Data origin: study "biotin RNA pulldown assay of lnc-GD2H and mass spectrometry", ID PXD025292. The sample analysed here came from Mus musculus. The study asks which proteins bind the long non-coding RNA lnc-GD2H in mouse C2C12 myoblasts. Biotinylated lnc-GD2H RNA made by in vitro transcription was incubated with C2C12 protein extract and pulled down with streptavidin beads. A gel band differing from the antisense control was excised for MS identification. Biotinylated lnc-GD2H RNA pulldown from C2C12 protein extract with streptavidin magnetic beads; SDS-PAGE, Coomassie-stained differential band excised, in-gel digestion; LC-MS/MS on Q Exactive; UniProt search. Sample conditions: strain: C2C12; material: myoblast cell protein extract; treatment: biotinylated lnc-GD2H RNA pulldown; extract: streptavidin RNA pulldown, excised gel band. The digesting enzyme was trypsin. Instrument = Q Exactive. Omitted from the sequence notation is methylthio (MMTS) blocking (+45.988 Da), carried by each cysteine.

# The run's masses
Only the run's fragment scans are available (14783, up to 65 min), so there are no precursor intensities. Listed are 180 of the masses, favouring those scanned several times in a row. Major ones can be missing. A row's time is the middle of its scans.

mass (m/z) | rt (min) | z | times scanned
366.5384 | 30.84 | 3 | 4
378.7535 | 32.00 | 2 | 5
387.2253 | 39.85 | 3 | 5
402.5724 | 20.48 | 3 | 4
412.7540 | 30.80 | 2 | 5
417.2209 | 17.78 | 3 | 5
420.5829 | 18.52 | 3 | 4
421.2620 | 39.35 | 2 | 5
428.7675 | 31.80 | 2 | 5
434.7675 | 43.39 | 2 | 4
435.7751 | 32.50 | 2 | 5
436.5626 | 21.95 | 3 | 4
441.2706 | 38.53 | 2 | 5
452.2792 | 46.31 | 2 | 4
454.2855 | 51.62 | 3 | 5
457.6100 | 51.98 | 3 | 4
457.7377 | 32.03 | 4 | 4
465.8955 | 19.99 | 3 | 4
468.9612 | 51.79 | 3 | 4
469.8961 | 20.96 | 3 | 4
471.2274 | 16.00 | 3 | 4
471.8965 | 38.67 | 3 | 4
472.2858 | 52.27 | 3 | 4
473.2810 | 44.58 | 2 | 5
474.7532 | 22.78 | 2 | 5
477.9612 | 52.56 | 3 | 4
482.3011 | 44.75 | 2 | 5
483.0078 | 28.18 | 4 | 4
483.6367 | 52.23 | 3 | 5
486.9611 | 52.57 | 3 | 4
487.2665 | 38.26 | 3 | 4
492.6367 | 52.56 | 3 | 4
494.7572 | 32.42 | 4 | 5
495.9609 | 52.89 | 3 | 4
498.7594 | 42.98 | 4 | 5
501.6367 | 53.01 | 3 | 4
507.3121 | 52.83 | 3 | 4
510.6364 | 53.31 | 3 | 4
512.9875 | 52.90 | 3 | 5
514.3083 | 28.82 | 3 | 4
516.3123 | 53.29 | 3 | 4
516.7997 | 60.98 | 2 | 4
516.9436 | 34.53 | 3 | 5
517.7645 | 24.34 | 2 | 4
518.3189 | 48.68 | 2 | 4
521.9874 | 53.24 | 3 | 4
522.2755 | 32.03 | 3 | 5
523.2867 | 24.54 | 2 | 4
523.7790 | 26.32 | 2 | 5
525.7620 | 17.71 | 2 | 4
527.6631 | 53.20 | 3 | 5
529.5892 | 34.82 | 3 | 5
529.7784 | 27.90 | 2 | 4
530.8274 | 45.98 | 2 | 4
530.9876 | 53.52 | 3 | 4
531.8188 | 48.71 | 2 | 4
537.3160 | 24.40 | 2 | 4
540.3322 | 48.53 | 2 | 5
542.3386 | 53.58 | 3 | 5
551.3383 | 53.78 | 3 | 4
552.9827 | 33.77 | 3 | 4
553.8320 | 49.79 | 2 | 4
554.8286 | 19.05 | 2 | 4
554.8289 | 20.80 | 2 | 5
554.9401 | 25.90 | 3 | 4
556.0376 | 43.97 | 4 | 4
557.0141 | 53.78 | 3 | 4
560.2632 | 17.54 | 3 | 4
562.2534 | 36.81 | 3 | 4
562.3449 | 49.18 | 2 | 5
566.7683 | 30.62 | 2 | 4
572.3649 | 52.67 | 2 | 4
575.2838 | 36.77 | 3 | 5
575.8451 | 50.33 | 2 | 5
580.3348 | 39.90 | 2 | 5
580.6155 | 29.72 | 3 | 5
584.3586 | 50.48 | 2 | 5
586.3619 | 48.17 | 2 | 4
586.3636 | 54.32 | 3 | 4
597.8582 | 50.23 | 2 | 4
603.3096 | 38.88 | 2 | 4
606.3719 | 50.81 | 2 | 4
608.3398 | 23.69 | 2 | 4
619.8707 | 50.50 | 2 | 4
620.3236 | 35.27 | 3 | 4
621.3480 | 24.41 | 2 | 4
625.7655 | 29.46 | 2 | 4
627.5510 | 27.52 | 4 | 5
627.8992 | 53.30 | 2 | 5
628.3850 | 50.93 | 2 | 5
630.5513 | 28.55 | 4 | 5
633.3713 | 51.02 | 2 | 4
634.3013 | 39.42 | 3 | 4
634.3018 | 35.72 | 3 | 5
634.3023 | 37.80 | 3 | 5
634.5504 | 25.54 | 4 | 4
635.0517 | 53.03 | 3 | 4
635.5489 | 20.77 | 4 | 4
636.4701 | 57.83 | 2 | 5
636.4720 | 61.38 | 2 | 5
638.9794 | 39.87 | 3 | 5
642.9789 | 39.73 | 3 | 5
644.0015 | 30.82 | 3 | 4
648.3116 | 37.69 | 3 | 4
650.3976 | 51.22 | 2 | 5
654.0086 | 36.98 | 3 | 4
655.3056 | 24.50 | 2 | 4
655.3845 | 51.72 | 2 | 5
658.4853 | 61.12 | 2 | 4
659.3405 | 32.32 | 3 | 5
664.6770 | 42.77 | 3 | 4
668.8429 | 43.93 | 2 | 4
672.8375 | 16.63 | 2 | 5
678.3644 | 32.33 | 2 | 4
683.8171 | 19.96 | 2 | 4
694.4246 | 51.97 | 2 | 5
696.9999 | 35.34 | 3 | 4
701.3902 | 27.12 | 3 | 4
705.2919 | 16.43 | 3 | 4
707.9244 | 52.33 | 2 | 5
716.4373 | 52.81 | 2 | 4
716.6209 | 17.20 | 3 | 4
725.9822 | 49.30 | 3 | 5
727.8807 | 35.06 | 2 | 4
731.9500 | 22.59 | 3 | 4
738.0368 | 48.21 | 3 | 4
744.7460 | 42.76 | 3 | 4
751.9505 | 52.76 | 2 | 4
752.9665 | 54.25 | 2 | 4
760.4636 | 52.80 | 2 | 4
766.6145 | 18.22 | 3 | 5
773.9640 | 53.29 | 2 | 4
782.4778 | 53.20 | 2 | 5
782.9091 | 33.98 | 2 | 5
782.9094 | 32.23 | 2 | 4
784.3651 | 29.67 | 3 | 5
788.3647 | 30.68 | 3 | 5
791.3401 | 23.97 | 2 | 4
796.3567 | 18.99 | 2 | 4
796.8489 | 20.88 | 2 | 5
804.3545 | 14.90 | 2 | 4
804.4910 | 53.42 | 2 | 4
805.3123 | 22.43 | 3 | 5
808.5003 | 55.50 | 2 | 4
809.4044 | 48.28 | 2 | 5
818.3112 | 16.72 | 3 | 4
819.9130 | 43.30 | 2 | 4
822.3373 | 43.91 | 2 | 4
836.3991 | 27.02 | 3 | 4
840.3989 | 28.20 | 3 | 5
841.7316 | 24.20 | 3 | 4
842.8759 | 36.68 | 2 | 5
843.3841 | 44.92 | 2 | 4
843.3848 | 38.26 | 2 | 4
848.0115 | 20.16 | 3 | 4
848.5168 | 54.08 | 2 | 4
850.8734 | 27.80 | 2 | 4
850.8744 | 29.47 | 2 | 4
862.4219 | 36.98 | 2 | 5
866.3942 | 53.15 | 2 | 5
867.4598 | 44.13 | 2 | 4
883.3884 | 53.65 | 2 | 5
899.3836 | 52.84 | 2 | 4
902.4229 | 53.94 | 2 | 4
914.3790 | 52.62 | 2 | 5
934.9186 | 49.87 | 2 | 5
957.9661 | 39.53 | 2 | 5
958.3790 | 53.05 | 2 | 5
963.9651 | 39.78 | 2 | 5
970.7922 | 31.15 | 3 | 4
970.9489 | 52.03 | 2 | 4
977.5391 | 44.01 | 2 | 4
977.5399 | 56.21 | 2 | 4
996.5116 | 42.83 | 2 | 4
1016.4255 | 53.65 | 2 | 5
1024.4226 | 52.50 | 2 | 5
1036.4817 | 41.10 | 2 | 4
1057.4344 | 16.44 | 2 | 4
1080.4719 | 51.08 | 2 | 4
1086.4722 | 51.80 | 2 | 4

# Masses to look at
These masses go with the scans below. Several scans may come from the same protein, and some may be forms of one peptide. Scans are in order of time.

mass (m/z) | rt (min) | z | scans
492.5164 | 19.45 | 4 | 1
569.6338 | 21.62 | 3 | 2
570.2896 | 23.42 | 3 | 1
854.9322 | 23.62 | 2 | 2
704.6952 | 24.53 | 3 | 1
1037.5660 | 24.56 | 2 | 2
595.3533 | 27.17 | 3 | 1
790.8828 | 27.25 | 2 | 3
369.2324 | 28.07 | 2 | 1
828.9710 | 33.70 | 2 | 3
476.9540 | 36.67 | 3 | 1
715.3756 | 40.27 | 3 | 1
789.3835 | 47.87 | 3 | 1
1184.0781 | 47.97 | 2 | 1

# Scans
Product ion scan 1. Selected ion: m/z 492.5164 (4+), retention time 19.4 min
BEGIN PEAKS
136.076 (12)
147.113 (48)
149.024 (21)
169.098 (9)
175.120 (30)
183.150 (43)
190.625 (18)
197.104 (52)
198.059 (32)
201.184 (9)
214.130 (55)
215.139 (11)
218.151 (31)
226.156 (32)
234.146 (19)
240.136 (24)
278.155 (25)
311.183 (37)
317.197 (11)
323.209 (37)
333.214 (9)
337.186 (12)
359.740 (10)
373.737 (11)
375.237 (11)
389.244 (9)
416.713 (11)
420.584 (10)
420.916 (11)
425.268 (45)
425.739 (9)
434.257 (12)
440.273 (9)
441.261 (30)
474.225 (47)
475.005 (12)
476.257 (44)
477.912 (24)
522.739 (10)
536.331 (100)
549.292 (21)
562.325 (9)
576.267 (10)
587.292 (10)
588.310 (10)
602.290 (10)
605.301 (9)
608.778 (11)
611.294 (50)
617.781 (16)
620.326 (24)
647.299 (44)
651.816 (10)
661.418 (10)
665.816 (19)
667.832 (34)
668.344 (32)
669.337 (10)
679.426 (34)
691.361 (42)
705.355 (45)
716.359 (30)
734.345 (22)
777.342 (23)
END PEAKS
Matches:
  GRPPKPLGGGTSKEEPTMK - high, 99%
Explained peaks: 147.113: y1+, 197.104: b2-NH3+, 214.130: b2+, 278.155: y2+, 311.183: b3+, 317.197: b6++, 323.209: PPK internal, 373.737: b7++, 476.257: y4+, 477.912: y14+++, 536.331: b5+, 587.292: y5-H2O+, 602.290: y12-H2O++, 605.301: y5+, 611.294: y12++, 667.832: y13++, 716.359: y14++, 734.345: y6+

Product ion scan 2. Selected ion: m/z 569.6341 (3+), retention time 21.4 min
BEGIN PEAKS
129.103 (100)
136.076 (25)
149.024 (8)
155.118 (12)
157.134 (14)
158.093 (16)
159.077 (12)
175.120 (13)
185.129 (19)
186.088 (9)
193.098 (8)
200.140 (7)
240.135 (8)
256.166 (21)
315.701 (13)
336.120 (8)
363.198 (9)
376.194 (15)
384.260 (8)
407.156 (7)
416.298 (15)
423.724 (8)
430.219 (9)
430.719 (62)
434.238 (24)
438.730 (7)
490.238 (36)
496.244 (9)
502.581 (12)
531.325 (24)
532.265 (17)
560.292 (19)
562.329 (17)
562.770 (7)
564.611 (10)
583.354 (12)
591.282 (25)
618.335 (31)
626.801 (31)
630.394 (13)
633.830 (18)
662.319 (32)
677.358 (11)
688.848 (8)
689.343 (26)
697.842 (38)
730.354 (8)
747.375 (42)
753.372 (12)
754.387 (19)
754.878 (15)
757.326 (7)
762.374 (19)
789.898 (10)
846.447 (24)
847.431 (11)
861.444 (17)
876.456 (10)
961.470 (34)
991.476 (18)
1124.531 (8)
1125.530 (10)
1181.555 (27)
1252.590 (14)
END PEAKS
Matches:
  KALAAAGYDVEKNNSR - high, 99%
Explained peaks: 136.076: imm(Y), 157.134: AL-CO internal, 158.093: y1-NH3+, 175.120: y1+, 185.129: AL internal, 200.140: b2+, 256.166: ALA internal, 336.120: GYD internal, 376.194: y3+, 384.260: b4+, 407.156: AGYD internal, 423.724: y7++, 490.238: y4+, 562.770: y9++, 583.354: b7+, 591.282: y10++, 618.335: y5+, 626.801: y11++, 662.319: y12++, 697.842: y13++, 730.354: y6-NH3+, 747.375: y6+, 754.387: y14++, 789.898: y15++, 846.447: y7+, 861.444: b9+, 961.470: y8+, 1124.531: y9+, 1125.530: y9+ M+1, 1181.555: y10+, 1252.590: y11+
Likely co-fragmented peptide: NAEQFKDQADKASTR, 3+, precursor 570.28. Ions: 186.088: b2+, 363.198: y3+, 434.238: y4+, 562.329: y5+, 677.358: y6+, 876.456: y8+, 991.476: y9+

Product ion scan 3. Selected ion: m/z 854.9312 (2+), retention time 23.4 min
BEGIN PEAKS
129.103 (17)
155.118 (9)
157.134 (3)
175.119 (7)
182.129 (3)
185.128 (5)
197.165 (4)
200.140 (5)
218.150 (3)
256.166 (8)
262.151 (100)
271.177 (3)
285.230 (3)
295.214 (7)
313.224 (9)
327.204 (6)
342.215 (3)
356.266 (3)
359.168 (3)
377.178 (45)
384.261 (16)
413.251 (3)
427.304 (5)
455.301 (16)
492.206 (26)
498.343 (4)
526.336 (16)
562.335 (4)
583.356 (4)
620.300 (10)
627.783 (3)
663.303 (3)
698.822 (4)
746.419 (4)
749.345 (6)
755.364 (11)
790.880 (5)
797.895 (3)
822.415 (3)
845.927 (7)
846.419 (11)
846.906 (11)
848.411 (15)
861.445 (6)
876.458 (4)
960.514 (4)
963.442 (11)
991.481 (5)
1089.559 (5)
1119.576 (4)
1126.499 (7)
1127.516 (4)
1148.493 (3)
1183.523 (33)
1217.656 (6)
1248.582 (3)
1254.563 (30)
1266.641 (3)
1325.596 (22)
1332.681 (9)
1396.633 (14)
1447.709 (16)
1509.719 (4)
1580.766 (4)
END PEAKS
Compared with scan 2, the neutral mass is about 1.97 Da heavier. Shared peaks include that scan's b2+, b4+, b7+, b9+ and y1+. Moved by the same mass: scan 2's y4+ to 492.206, y5+ to 620.300, y6+ to 749.345, y7+ to 848.411, y8+ to 963.442.
Matches:
  KALAAAGYDVEKN(+0.98)N(+0.98)SR - high, 99%
Explained peaks: 157.134: AL-CO internal, 175.119: y1+, 182.129: b2-H2O+, 185.128: AL internal, 200.140: b2+, 256.166: ALA internal, 262.151: y2+, 285.230: a3+, 295.214: b3-H2O+, 313.224: b3+, 327.204: ALAA internal, 356.266: a4+, 359.168: y3-H2O+, 377.178: y3+, 384.261: b4+, 427.304: a5+, 455.301: b5+, 492.206: y4+, 498.343: a6+, 526.336: b6+, 583.356: b7+, 620.300: y5+, 627.783: y11++, 663.303: y12++, 698.822: y13++, 746.419: b8+, 749.345: y6+, 755.364: y14++, 790.880: y15++, 845.927: prec-H2O++, 846.419: prec-NH3++, 848.411: y7+, 861.445: b9+, 960.514: b10+, 963.442: y8+, 1089.559: b11+, 1126.499: y9+, 1183.523: y10+, 1217.656: b12+, 1254.563: y11+, 1325.596: y12+, 1332.681: b13+, 1396.633: y13+, 1447.709: b14+, 1509.719: y14+, 1580.766: y15+

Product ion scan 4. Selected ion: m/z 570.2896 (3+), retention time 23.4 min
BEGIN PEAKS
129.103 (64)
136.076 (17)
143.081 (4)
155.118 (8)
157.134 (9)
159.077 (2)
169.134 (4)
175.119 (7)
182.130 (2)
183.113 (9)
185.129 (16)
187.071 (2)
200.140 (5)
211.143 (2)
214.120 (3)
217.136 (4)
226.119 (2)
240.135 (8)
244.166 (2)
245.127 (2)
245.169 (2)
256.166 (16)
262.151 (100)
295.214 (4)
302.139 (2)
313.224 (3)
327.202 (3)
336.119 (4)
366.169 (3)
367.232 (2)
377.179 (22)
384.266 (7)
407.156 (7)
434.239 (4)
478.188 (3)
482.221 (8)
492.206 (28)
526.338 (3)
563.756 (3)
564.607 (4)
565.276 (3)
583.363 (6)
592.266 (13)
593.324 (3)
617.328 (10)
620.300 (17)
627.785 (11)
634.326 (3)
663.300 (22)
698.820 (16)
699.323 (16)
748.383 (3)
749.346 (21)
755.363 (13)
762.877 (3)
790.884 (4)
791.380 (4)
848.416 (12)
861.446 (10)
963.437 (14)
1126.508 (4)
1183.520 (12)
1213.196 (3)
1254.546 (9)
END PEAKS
Same neutral mass as scan 3, in a different charge state and at about the same time. Shared peaks include that scan's y9+, y10+, y11+, y11++, y12++, y13++, y14++ and y15++.
Matches:
  KALAAAGYDVEKN(+0.98)N(+0.98)SR - high, 99%
Explained peaks: 136.076: imm(Y), 143.081: AA internal, 157.134: AL-CO internal, 175.119: y1+, 182.130: b2-H2O+, 183.113: b2-NH3+, 185.129: AL internal, 200.140: b2+, 214.120: AAA internal, 245.127: y2-NH3+, 256.166: ALA internal, 262.151: y2+, 295.214: b3-H2O+, 302.139: y5-NH3++, 313.224: b3+, 327.202: ALAA internal, 336.119: GYD internal, 366.169: y6-H2O++, 367.232: b4-NH3+, 377.179: y3+, 384.266: b4+, 407.156: AGYD internal, 482.221: y8++, 492.206: y4+, 526.338: b6+, 563.756: y9++, 564.607: prec-NH3+++, 583.363: b7+, 592.266: y10++, 620.300: y5+, 627.785: y11++, 663.300: y12++, 698.820: y13++, 699.323: y13++ M+1, 749.346: y6+, 755.363: y14++, 790.884: y15++, 791.380: y15++ M+1, 848.416: y7+, 861.446: b9+, 963.437: y8+, 1126.508: y9+, 1183.520: y10+, 1254.546: y11+

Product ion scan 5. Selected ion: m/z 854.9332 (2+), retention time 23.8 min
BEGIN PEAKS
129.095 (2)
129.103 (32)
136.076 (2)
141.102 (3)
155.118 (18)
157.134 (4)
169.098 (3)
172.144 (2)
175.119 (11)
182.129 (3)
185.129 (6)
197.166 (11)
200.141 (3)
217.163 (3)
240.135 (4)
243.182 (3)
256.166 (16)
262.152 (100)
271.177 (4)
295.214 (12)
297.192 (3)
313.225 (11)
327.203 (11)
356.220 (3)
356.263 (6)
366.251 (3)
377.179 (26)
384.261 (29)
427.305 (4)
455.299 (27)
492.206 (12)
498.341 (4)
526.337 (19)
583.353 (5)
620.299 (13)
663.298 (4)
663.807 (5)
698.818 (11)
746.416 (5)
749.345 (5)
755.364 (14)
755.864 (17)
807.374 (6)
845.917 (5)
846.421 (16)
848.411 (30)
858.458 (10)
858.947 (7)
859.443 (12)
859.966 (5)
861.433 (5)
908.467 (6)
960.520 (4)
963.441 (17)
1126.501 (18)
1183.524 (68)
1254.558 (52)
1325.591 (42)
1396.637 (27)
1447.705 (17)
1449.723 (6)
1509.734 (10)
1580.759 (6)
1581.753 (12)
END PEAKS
The same precursor as scan 3 and at about the same time. The peaks in common include scan 3's y11+, y12+, y12++, y13+, y13++, y14+, y14++ and y15+.
Matches:
  KALAAAGYDVEKN(+0.98)N(+0.98)SR - high, 99%
Explained peaks: 136.076: imm(Y), 157.134: AL-CO internal, 172.144: a2+, 175.119: y1+, 182.129: b2-H2O+, 185.129: AL internal, 200.141: b2+, 256.166: ALA internal, 262.152: y2+, 295.214: b3-H2O+, 313.225: b3+, 327.203: ALAA internal, 356.263: a4+, 366.251: b4-H2O+, 377.179: y3+, 384.261: b4+, 427.305: a5+, 455.299: b5+, 492.206: y4+, 498.341: a6+, 526.337: b6+, 583.353: b7+, 620.299: y5+, 663.298: y12++, 698.818: y13++, 746.416: b8+, 749.345: y6+, 755.364: y14++, 755.864: y14++ M+1, 845.917: prec-H2O++, 846.421: prec-NH3++, 848.411: y7+, 960.520: b10+, 963.441: y8+, 1126.501: y9+, 1183.524: y10+, 1254.558: y11+, 1325.591: y12+, 1396.637: y13+, 1447.705: b14+, 1509.734: y14+, 1580.759: y15+, 1581.753: y15+ M+1

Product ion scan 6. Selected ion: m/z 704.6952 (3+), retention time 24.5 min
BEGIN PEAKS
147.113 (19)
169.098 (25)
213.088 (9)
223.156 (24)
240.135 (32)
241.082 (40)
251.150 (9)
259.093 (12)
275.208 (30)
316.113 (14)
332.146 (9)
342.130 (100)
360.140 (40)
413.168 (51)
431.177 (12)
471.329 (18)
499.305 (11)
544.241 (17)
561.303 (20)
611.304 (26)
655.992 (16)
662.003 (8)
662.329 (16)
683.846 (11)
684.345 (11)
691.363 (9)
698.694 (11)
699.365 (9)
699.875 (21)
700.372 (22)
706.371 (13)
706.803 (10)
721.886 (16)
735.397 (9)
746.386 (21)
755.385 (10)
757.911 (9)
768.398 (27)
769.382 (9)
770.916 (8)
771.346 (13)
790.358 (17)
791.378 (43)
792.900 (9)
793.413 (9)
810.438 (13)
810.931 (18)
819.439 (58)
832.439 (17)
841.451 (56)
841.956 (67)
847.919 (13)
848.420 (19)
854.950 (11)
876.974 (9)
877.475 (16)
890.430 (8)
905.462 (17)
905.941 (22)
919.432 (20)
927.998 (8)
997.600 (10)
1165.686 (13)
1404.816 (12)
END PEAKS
Matches:
  S(+79.97)ETAPAAPAAPAPAEKTPVKK - very low, 30%
  something else - medium, 70%
Explained peaks: 147.113: y1+, 275.208: y2+, 471.329: y4+, 499.305: y9++, 698.694: prec-H2O+++, 919.432: b19++, 997.600: y9+, 1165.686: y11+, 1404.816: y14+

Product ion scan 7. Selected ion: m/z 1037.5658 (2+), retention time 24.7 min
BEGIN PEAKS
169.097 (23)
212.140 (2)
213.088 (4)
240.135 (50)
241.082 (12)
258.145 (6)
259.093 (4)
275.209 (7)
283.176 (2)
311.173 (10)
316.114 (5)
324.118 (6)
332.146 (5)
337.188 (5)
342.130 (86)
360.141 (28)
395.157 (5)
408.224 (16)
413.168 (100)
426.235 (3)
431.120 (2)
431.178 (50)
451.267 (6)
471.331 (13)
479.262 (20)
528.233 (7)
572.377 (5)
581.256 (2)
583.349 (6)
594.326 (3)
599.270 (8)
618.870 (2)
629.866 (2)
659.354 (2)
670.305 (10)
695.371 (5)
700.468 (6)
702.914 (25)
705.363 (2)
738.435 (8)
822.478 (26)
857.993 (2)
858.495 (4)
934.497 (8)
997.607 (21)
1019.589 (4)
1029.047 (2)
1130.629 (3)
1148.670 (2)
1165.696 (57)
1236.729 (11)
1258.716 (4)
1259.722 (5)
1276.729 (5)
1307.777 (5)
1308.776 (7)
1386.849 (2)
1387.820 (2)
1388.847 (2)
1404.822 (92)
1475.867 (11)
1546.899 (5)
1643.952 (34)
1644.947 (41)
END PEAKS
Matches:
  (+42.01)-SETAPAAPAAPAPAEKTPVKK - high, 99%
Explained peaks: 169.097: AP internal, 240.135: APA internal, 241.082: b2-H2O+, 258.145: EK internal, 259.093: b2+, 275.209: y2+, 311.173: APAA internal, 332.146: a3+, 337.188: PAAP internal, 342.130: b3-H2O+, 360.141: b3+, 408.224: PAAPA internal, 413.168: b4-H2O+, 426.235: PAEK internal, 431.178: b4+, 471.331: y4+, 479.262: PAAPAA internal, 528.233: b5+, 572.377: y5+, 581.256: b6-H2O+, 583.349: y11++, 594.326: PAPAEK internal, 599.270: b6+, 618.870: y12++, 670.305: b7+, 700.468: y6+, 702.914: y14++, 738.435: y15++, 822.478: y17++, 857.993: y18++, 858.495: y18++ M+1, 997.607: y9+, 1029.047: prec-NH3++, 1148.670: y11-NH3+, 1165.696: y11+, 1236.729: y12+, 1307.777: y13+, 1308.776: y13+ M+1, 1404.822: y14+, 1475.867: y15+, 1546.899: y16+, 1643.952: y17+, 1644.947: y17+ M+1

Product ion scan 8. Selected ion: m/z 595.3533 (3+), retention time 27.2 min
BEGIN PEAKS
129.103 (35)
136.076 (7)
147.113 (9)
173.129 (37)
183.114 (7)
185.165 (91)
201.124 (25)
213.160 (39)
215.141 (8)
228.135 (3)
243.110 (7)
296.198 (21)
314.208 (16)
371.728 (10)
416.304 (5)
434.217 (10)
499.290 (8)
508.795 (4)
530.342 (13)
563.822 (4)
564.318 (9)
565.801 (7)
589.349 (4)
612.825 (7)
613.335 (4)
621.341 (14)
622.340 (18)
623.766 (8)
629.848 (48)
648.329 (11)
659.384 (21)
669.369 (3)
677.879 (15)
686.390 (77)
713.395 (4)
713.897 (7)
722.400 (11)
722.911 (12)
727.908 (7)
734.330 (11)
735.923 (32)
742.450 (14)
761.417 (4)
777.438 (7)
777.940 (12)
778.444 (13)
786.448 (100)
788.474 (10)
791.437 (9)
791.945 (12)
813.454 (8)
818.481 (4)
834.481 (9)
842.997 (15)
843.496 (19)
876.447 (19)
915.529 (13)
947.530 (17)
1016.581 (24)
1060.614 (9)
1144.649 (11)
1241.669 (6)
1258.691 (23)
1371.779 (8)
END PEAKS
Matches:
  VLTVINQTQKENLRK - high, 99%
Explained peaks: 129.103: y1-H2O+, 147.113: y1+, 173.129: TV-CO internal, 183.114: TV-H2O internal, 185.165: a2+, 201.124: TV internal, 213.160: b2+, 215.141: LT internal, 228.135: IN internal, 243.110: NQ internal, 296.198: b3-H2O+, 314.208: b3+, 416.304: y3+, 508.795: y8++, 530.342: y4+, 563.822: y9-H2O++, 564.318: y9-NH3++, 589.349: prec-H2O+++, 621.341: y10-NH3++, 629.848: y10++, 659.384: y5+, 677.879: y11-NH3++, 686.390: y11++, 735.923: y12++, 777.438: y13-H2O++, 777.940: y13-NH3++, 778.444: y13-NH3++ M+1, 786.448: y13++, 834.481: y14-NH3++, 842.997: y14++, 843.496: y14++ M+1, 915.529: y7+, 1016.581: y8+, 1144.649: y9+, 1241.669: y10-NH3+, 1258.691: y10+, 1371.779: y11+

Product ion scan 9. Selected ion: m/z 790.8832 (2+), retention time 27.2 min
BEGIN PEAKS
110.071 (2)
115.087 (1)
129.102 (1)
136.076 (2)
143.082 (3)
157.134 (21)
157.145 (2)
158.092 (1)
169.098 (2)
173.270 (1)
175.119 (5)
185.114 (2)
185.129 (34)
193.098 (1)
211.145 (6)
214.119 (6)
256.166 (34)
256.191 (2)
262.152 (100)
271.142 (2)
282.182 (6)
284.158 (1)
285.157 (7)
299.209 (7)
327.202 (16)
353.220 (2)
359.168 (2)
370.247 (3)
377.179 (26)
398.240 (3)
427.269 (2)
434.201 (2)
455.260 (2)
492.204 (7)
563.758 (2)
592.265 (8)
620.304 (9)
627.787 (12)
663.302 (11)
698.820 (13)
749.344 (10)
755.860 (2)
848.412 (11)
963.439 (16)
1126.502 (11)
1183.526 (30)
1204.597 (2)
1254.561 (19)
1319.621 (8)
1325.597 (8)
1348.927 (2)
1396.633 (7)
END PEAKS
Relative to scan 4, this peptide measures about 128.10 Da lighter. The peaks in common include scan 4's y9+, y9++, y10+, y10++, y11+, y11++, y12++ and y13++. Moved by the same mass: that scan's b3+ to 185.129 (b2+ here), b4+ to 256.166 (b3+ here), b6+ to 398.240 (b5+ here), b7+ to 455.260 (b6+ here).
Matches:
  ALAAAGYDVEKN(+0.98)N(+0.98)SR - high, 99%
Explained peaks: 115.087: AA-CO internal, 136.076: imm(Y), 143.082: AA internal, 157.134: a2+, 158.092: y1-NH3+, 175.119: y1+, 185.129: b2+, 214.119: AAA internal, 256.166: b3+, 262.152: y2+, 271.142: AAAG internal, 299.209: a4+, 327.202: b4+, 359.168: y3-H2O+, 370.247: a5+, 377.179: y3+, 398.240: b5+, 427.269: a6+, 455.260: b6+, 492.204: y4+, 563.758: y9++, 592.265: y10++, 620.304: y5+, 627.787: y11++, 663.302: y12++, 698.820: y13++, 749.344: y6+, 848.412: y7+, 963.439: y8+, 1126.502: y9+, 1183.526: y10+, 1204.597: b12+, 1254.561: y11+, 1319.621: b13+, 1325.597: y12+, 1396.633: y13+

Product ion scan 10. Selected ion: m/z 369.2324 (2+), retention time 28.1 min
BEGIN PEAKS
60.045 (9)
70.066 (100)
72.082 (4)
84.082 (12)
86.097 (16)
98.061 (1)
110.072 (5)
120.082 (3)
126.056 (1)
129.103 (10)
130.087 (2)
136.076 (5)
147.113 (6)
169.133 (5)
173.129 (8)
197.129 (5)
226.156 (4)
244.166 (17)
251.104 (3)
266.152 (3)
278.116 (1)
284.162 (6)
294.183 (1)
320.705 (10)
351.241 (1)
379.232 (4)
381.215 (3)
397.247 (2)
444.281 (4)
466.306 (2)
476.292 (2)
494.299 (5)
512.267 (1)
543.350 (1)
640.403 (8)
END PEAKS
Matches:
  PVSPLPK - low, 50%
  VPSPLPK - very low, 25%
  something else - very low, 25%
These differ by one swap of neighbours.
Explained peaks (top candidate): 60.045: imm(S), 70.066: imm(P), 72.082: imm(V), 84.082: imm(K-NH3), 86.097: imm(L/I), 129.103: y1-H2O+, 130.087: y1-NH3+, 147.113: y1+, 169.133: a2+, 197.129: b2+, 226.156: y2-H2O+, 244.166: y2+, 266.152: b3-H2O+, 284.162: b3+, 320.705: y6++, 381.215: b4+, 397.247: VSPL internal, 466.306: a5+, 476.292: b5-H2O+, 494.299: b5+, 640.403: y6+

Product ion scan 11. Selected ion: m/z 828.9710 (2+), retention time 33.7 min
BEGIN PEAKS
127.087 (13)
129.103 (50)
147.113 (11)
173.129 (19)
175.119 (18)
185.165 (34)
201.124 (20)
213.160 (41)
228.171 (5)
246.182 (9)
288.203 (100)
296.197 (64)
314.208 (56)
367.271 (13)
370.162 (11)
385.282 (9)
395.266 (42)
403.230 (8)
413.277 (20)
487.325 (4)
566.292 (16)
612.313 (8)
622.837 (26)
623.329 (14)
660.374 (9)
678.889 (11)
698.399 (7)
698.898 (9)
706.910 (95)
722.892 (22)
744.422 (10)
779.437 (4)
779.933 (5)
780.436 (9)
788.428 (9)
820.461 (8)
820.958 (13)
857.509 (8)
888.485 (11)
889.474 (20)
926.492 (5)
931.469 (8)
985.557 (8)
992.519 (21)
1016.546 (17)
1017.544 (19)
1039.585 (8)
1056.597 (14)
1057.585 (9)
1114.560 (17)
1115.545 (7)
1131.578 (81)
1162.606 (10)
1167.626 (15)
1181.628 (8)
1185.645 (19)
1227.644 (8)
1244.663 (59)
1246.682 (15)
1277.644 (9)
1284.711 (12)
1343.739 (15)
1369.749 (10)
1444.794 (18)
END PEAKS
Against scan 8, this peptide measures about 127.11 Da lighter. Shared peaks include scan 8's b2+ and b3+. Shifted by that mass: scan 8's y4+ to 403.230 (y3+ here), y7+ to 788.428 (y6+ here), y8+ to 889.474 (y7+ here), y9+ to 1017.544 (y8+ here), y10+ to 1131.578 (y9+ here).
Matches:
  VLTVINQTQKEN(+0.98)LR - high, 99%
Explained peaks: 173.129: TV-CO internal, 175.119: y1+, 185.165: a2+, 201.124: TV internal, 213.160: b2+, 288.203: y2+, 296.197: b3-H2O+, 314.208: b3+, 385.282: a4+, 395.266: b4-H2O+, 403.230: y3+, 413.277: b4+, 566.292: y9++, 622.837: y10++, 660.374: y5+, 722.892: y12++, 779.437: y13++, 779.933: y13++ M+1, 788.428: y6+, 820.461: prec-NH3++, 820.958: prec-NH3++ M+1, 889.474: y7+, 1017.544: y8+, 1114.560: y9-NH3+, 1131.578: y9+, 1227.644: y10-NH3+, 1244.663: y10+, 1343.739: y11+, 1369.749: b12+, 1444.794: y12+

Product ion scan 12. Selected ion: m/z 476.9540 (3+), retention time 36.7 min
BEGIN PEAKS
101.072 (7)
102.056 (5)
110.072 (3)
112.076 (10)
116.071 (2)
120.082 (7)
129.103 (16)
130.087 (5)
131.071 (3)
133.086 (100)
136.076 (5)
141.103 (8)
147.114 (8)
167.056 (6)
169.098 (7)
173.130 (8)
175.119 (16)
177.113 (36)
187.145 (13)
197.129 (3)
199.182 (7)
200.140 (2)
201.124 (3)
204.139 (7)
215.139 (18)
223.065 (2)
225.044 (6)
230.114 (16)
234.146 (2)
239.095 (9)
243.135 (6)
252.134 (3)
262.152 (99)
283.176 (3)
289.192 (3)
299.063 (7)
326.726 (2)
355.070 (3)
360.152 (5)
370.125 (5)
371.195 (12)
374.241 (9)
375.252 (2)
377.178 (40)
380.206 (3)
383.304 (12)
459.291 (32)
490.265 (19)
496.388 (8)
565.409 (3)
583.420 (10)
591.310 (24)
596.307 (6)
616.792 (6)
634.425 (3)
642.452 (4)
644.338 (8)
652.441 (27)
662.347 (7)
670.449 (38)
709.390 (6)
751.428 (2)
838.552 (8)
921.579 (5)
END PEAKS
Matches: not identified

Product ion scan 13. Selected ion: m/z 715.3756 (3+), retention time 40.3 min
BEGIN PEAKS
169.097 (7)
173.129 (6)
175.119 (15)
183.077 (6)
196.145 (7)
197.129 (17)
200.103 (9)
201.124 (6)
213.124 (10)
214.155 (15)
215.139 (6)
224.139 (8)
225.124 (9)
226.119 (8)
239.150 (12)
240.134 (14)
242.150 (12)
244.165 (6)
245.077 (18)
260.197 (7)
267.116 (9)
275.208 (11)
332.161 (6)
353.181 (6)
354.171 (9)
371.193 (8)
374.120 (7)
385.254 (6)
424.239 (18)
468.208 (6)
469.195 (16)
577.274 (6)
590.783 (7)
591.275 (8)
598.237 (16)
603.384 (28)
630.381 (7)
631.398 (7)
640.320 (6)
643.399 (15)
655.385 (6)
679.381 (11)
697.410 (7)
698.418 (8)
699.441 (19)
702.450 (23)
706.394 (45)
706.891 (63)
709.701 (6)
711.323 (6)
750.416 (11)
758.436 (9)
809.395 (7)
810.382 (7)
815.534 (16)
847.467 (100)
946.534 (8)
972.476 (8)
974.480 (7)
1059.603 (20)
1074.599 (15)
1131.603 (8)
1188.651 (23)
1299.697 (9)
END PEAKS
Matches:
  QKDDEKTPQGAVPAYLLDR - fairly high, 90%
Explained peaks: 175.119: y1+, 239.150: b2-H2O+, 240.134: b2-NH3+, 332.161: PAY internal, 424.239: y7++, 590.783: b11-H2O++, 591.275: b11-NH3++, 640.320: b12-H2O++, 679.381: y5+, 709.701: prec-NH3+++, 750.416: y6+, 847.467: y7+, 946.534: y8+, 1074.599: y10+, 1299.697: y12+
Likely co-fragmented peptide: QLEDELVSLQKK, 2+, precursor 715.40. Ions: 242.150: b2+, 275.208: y2+, 371.193: b3+, 603.384: y5+, 702.450: y6+, 815.534: y7+, 1059.603: y9+, 1188.651: y10+

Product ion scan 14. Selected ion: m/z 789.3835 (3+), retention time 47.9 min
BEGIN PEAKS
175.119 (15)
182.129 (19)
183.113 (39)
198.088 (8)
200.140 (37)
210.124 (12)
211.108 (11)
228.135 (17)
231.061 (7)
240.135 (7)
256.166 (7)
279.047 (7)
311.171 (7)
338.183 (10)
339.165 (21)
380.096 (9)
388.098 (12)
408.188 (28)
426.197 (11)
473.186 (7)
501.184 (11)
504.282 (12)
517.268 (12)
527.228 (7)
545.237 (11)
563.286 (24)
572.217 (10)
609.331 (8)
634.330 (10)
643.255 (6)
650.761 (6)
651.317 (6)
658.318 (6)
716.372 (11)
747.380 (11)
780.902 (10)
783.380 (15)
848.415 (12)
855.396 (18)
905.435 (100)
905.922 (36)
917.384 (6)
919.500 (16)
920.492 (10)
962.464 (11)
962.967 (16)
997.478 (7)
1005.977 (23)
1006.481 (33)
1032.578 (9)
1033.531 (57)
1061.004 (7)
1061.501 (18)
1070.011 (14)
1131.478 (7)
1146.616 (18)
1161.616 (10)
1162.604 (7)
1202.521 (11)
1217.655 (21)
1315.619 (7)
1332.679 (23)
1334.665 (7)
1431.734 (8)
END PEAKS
Matches:
  QVQSLTCEVDALKGTNESLER - high, 99%
Explained peaks: 175.119: y1+, 200.140: a2+, 210.124: b2-H2O+, 211.108: b2-NH3+, 228.135: b2+, 279.047: CE internal, 338.183: b3-H2O+, 339.165: b3-NH3+, 380.096: TCE internal, 426.197: b4-NH3+, 504.282: y4+, 517.268: y9++, 609.331: y11++, 716.372: y13++, 780.902: y14++, 783.380: prec-H2O+++, 848.415: y7+, 855.396: y15++, 905.435: y8+, 905.922: y16++, 917.384: b8-H2O+, 962.464: y17++, 962.967: y17++ M+1, 997.478: y18-NH3++, 1005.977: y18++, 1006.481: y18++ M+1, 1033.531: y9+, 1061.004: y19-H2O++, 1061.501: y19-NH3++, 1070.011: y19++, 1131.478: b10-H2O+, 1146.616: y10+, 1202.521: b11-H2O+, 1217.655: y11+, 1315.619: b12-H2O+, 1332.679: y12+, 1431.734: y13+

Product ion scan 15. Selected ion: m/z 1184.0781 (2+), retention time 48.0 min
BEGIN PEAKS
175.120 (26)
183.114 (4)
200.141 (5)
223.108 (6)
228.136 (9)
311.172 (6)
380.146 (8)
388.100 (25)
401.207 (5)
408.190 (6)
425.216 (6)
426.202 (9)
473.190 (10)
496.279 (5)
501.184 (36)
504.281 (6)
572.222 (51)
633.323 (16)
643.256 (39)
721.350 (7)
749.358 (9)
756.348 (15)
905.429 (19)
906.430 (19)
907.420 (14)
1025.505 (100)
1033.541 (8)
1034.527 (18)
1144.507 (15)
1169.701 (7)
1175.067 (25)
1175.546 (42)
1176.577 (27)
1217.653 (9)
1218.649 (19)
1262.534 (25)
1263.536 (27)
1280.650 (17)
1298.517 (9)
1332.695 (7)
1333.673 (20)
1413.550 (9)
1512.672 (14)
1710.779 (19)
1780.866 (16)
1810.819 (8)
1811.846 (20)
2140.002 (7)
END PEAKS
Compared with scan 14, this peptide measures about 1.01 Da heavier. Shared peaks include scan 14's b2+, y1+ and y4+. Moved by the same mass: scan 14's y8+ to 906.430, y9+ to 1034.527, y11+ to 1218.649, y12+ to 1333.673.
Matches:
  QVQSLTCEVDALKGTN(+0.98)ESLER - medium, 80%
  QVQSLTCEVDALKGTNESLER at M+1 - very low, 10%
The extra dalton could be deamidation or an isotope peak.
Explained peaks (top candidate): 175.120: y1+, 200.141: a2+, 228.136: b2+, 425.216: b4-H2O+, 426.202: b4-NH3+, 504.281: y4+, 633.323: y5+, 906.430: y8+, 1034.527: y9+, 1175.067: prec-H2O++, 1175.546: prec-NH3++, 1218.649: y11+, 1333.673: y12+, 1710.779: y15+, 1811.846: y16+, 2140.002: y19+

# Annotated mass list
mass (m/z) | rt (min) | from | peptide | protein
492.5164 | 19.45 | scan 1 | GRPPKPLGGGTSKEEPTMK | Pds5b
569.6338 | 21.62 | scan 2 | KALAAAGYDVEKNNSR | H1-4 (or a close relative)
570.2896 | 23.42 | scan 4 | KALAAAGYDVEKN(+0.98)N(+0.98)SR | H1-4 (or a close relative)
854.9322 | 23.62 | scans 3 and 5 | KALAAAGYDVEKN(+0.98)N(+0.98)SR | H1-4 (or a close relative)
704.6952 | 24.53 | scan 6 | S(+79.97)ETAPAAPAAPAPAEKTPVKK (only a guess) | H1-4, if the peptide is right
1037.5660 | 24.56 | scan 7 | (+42.01)-SETAPAAPAAPAPAEKTPVKK | H1-4
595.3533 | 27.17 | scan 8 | VLTVINQTQKENLRK | Rpl35
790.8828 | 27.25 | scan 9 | ALAAAGYDVEKN(+0.98)N(+0.98)SR | H1-4 (or a close relative)
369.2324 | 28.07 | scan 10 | PVSPLPK (only a guess) | -
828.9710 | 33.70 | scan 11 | VLTVINQTQKEN(+0.98)LR | Rpl35
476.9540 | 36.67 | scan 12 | unassigned | -
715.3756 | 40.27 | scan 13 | QKDDEKTPQGAVPAYLLDR | Nsa2
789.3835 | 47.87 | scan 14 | QVQSLTCEVDALKGTNESLER | Vim
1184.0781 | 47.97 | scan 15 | QVQSLTCEVDALKGTN(+0.98)ESLER (uncertain) | Vim

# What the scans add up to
- Scans 2, 3, 4, 5, 7 and 9: 3 peptides of Histone H1.4 (H1-4, P43274). These scans cover residues 2-22 and 64-79 of its 219 residues. 2 of the peptides could also come from a close relative. Scan 6 may belong here too.
- Scans 8 and 11: 2 peptides of Large ribosomal subunit protein uL29 (Rpl35, Q6ZWV7). These scans cover residues 57-71 of its 123 residues.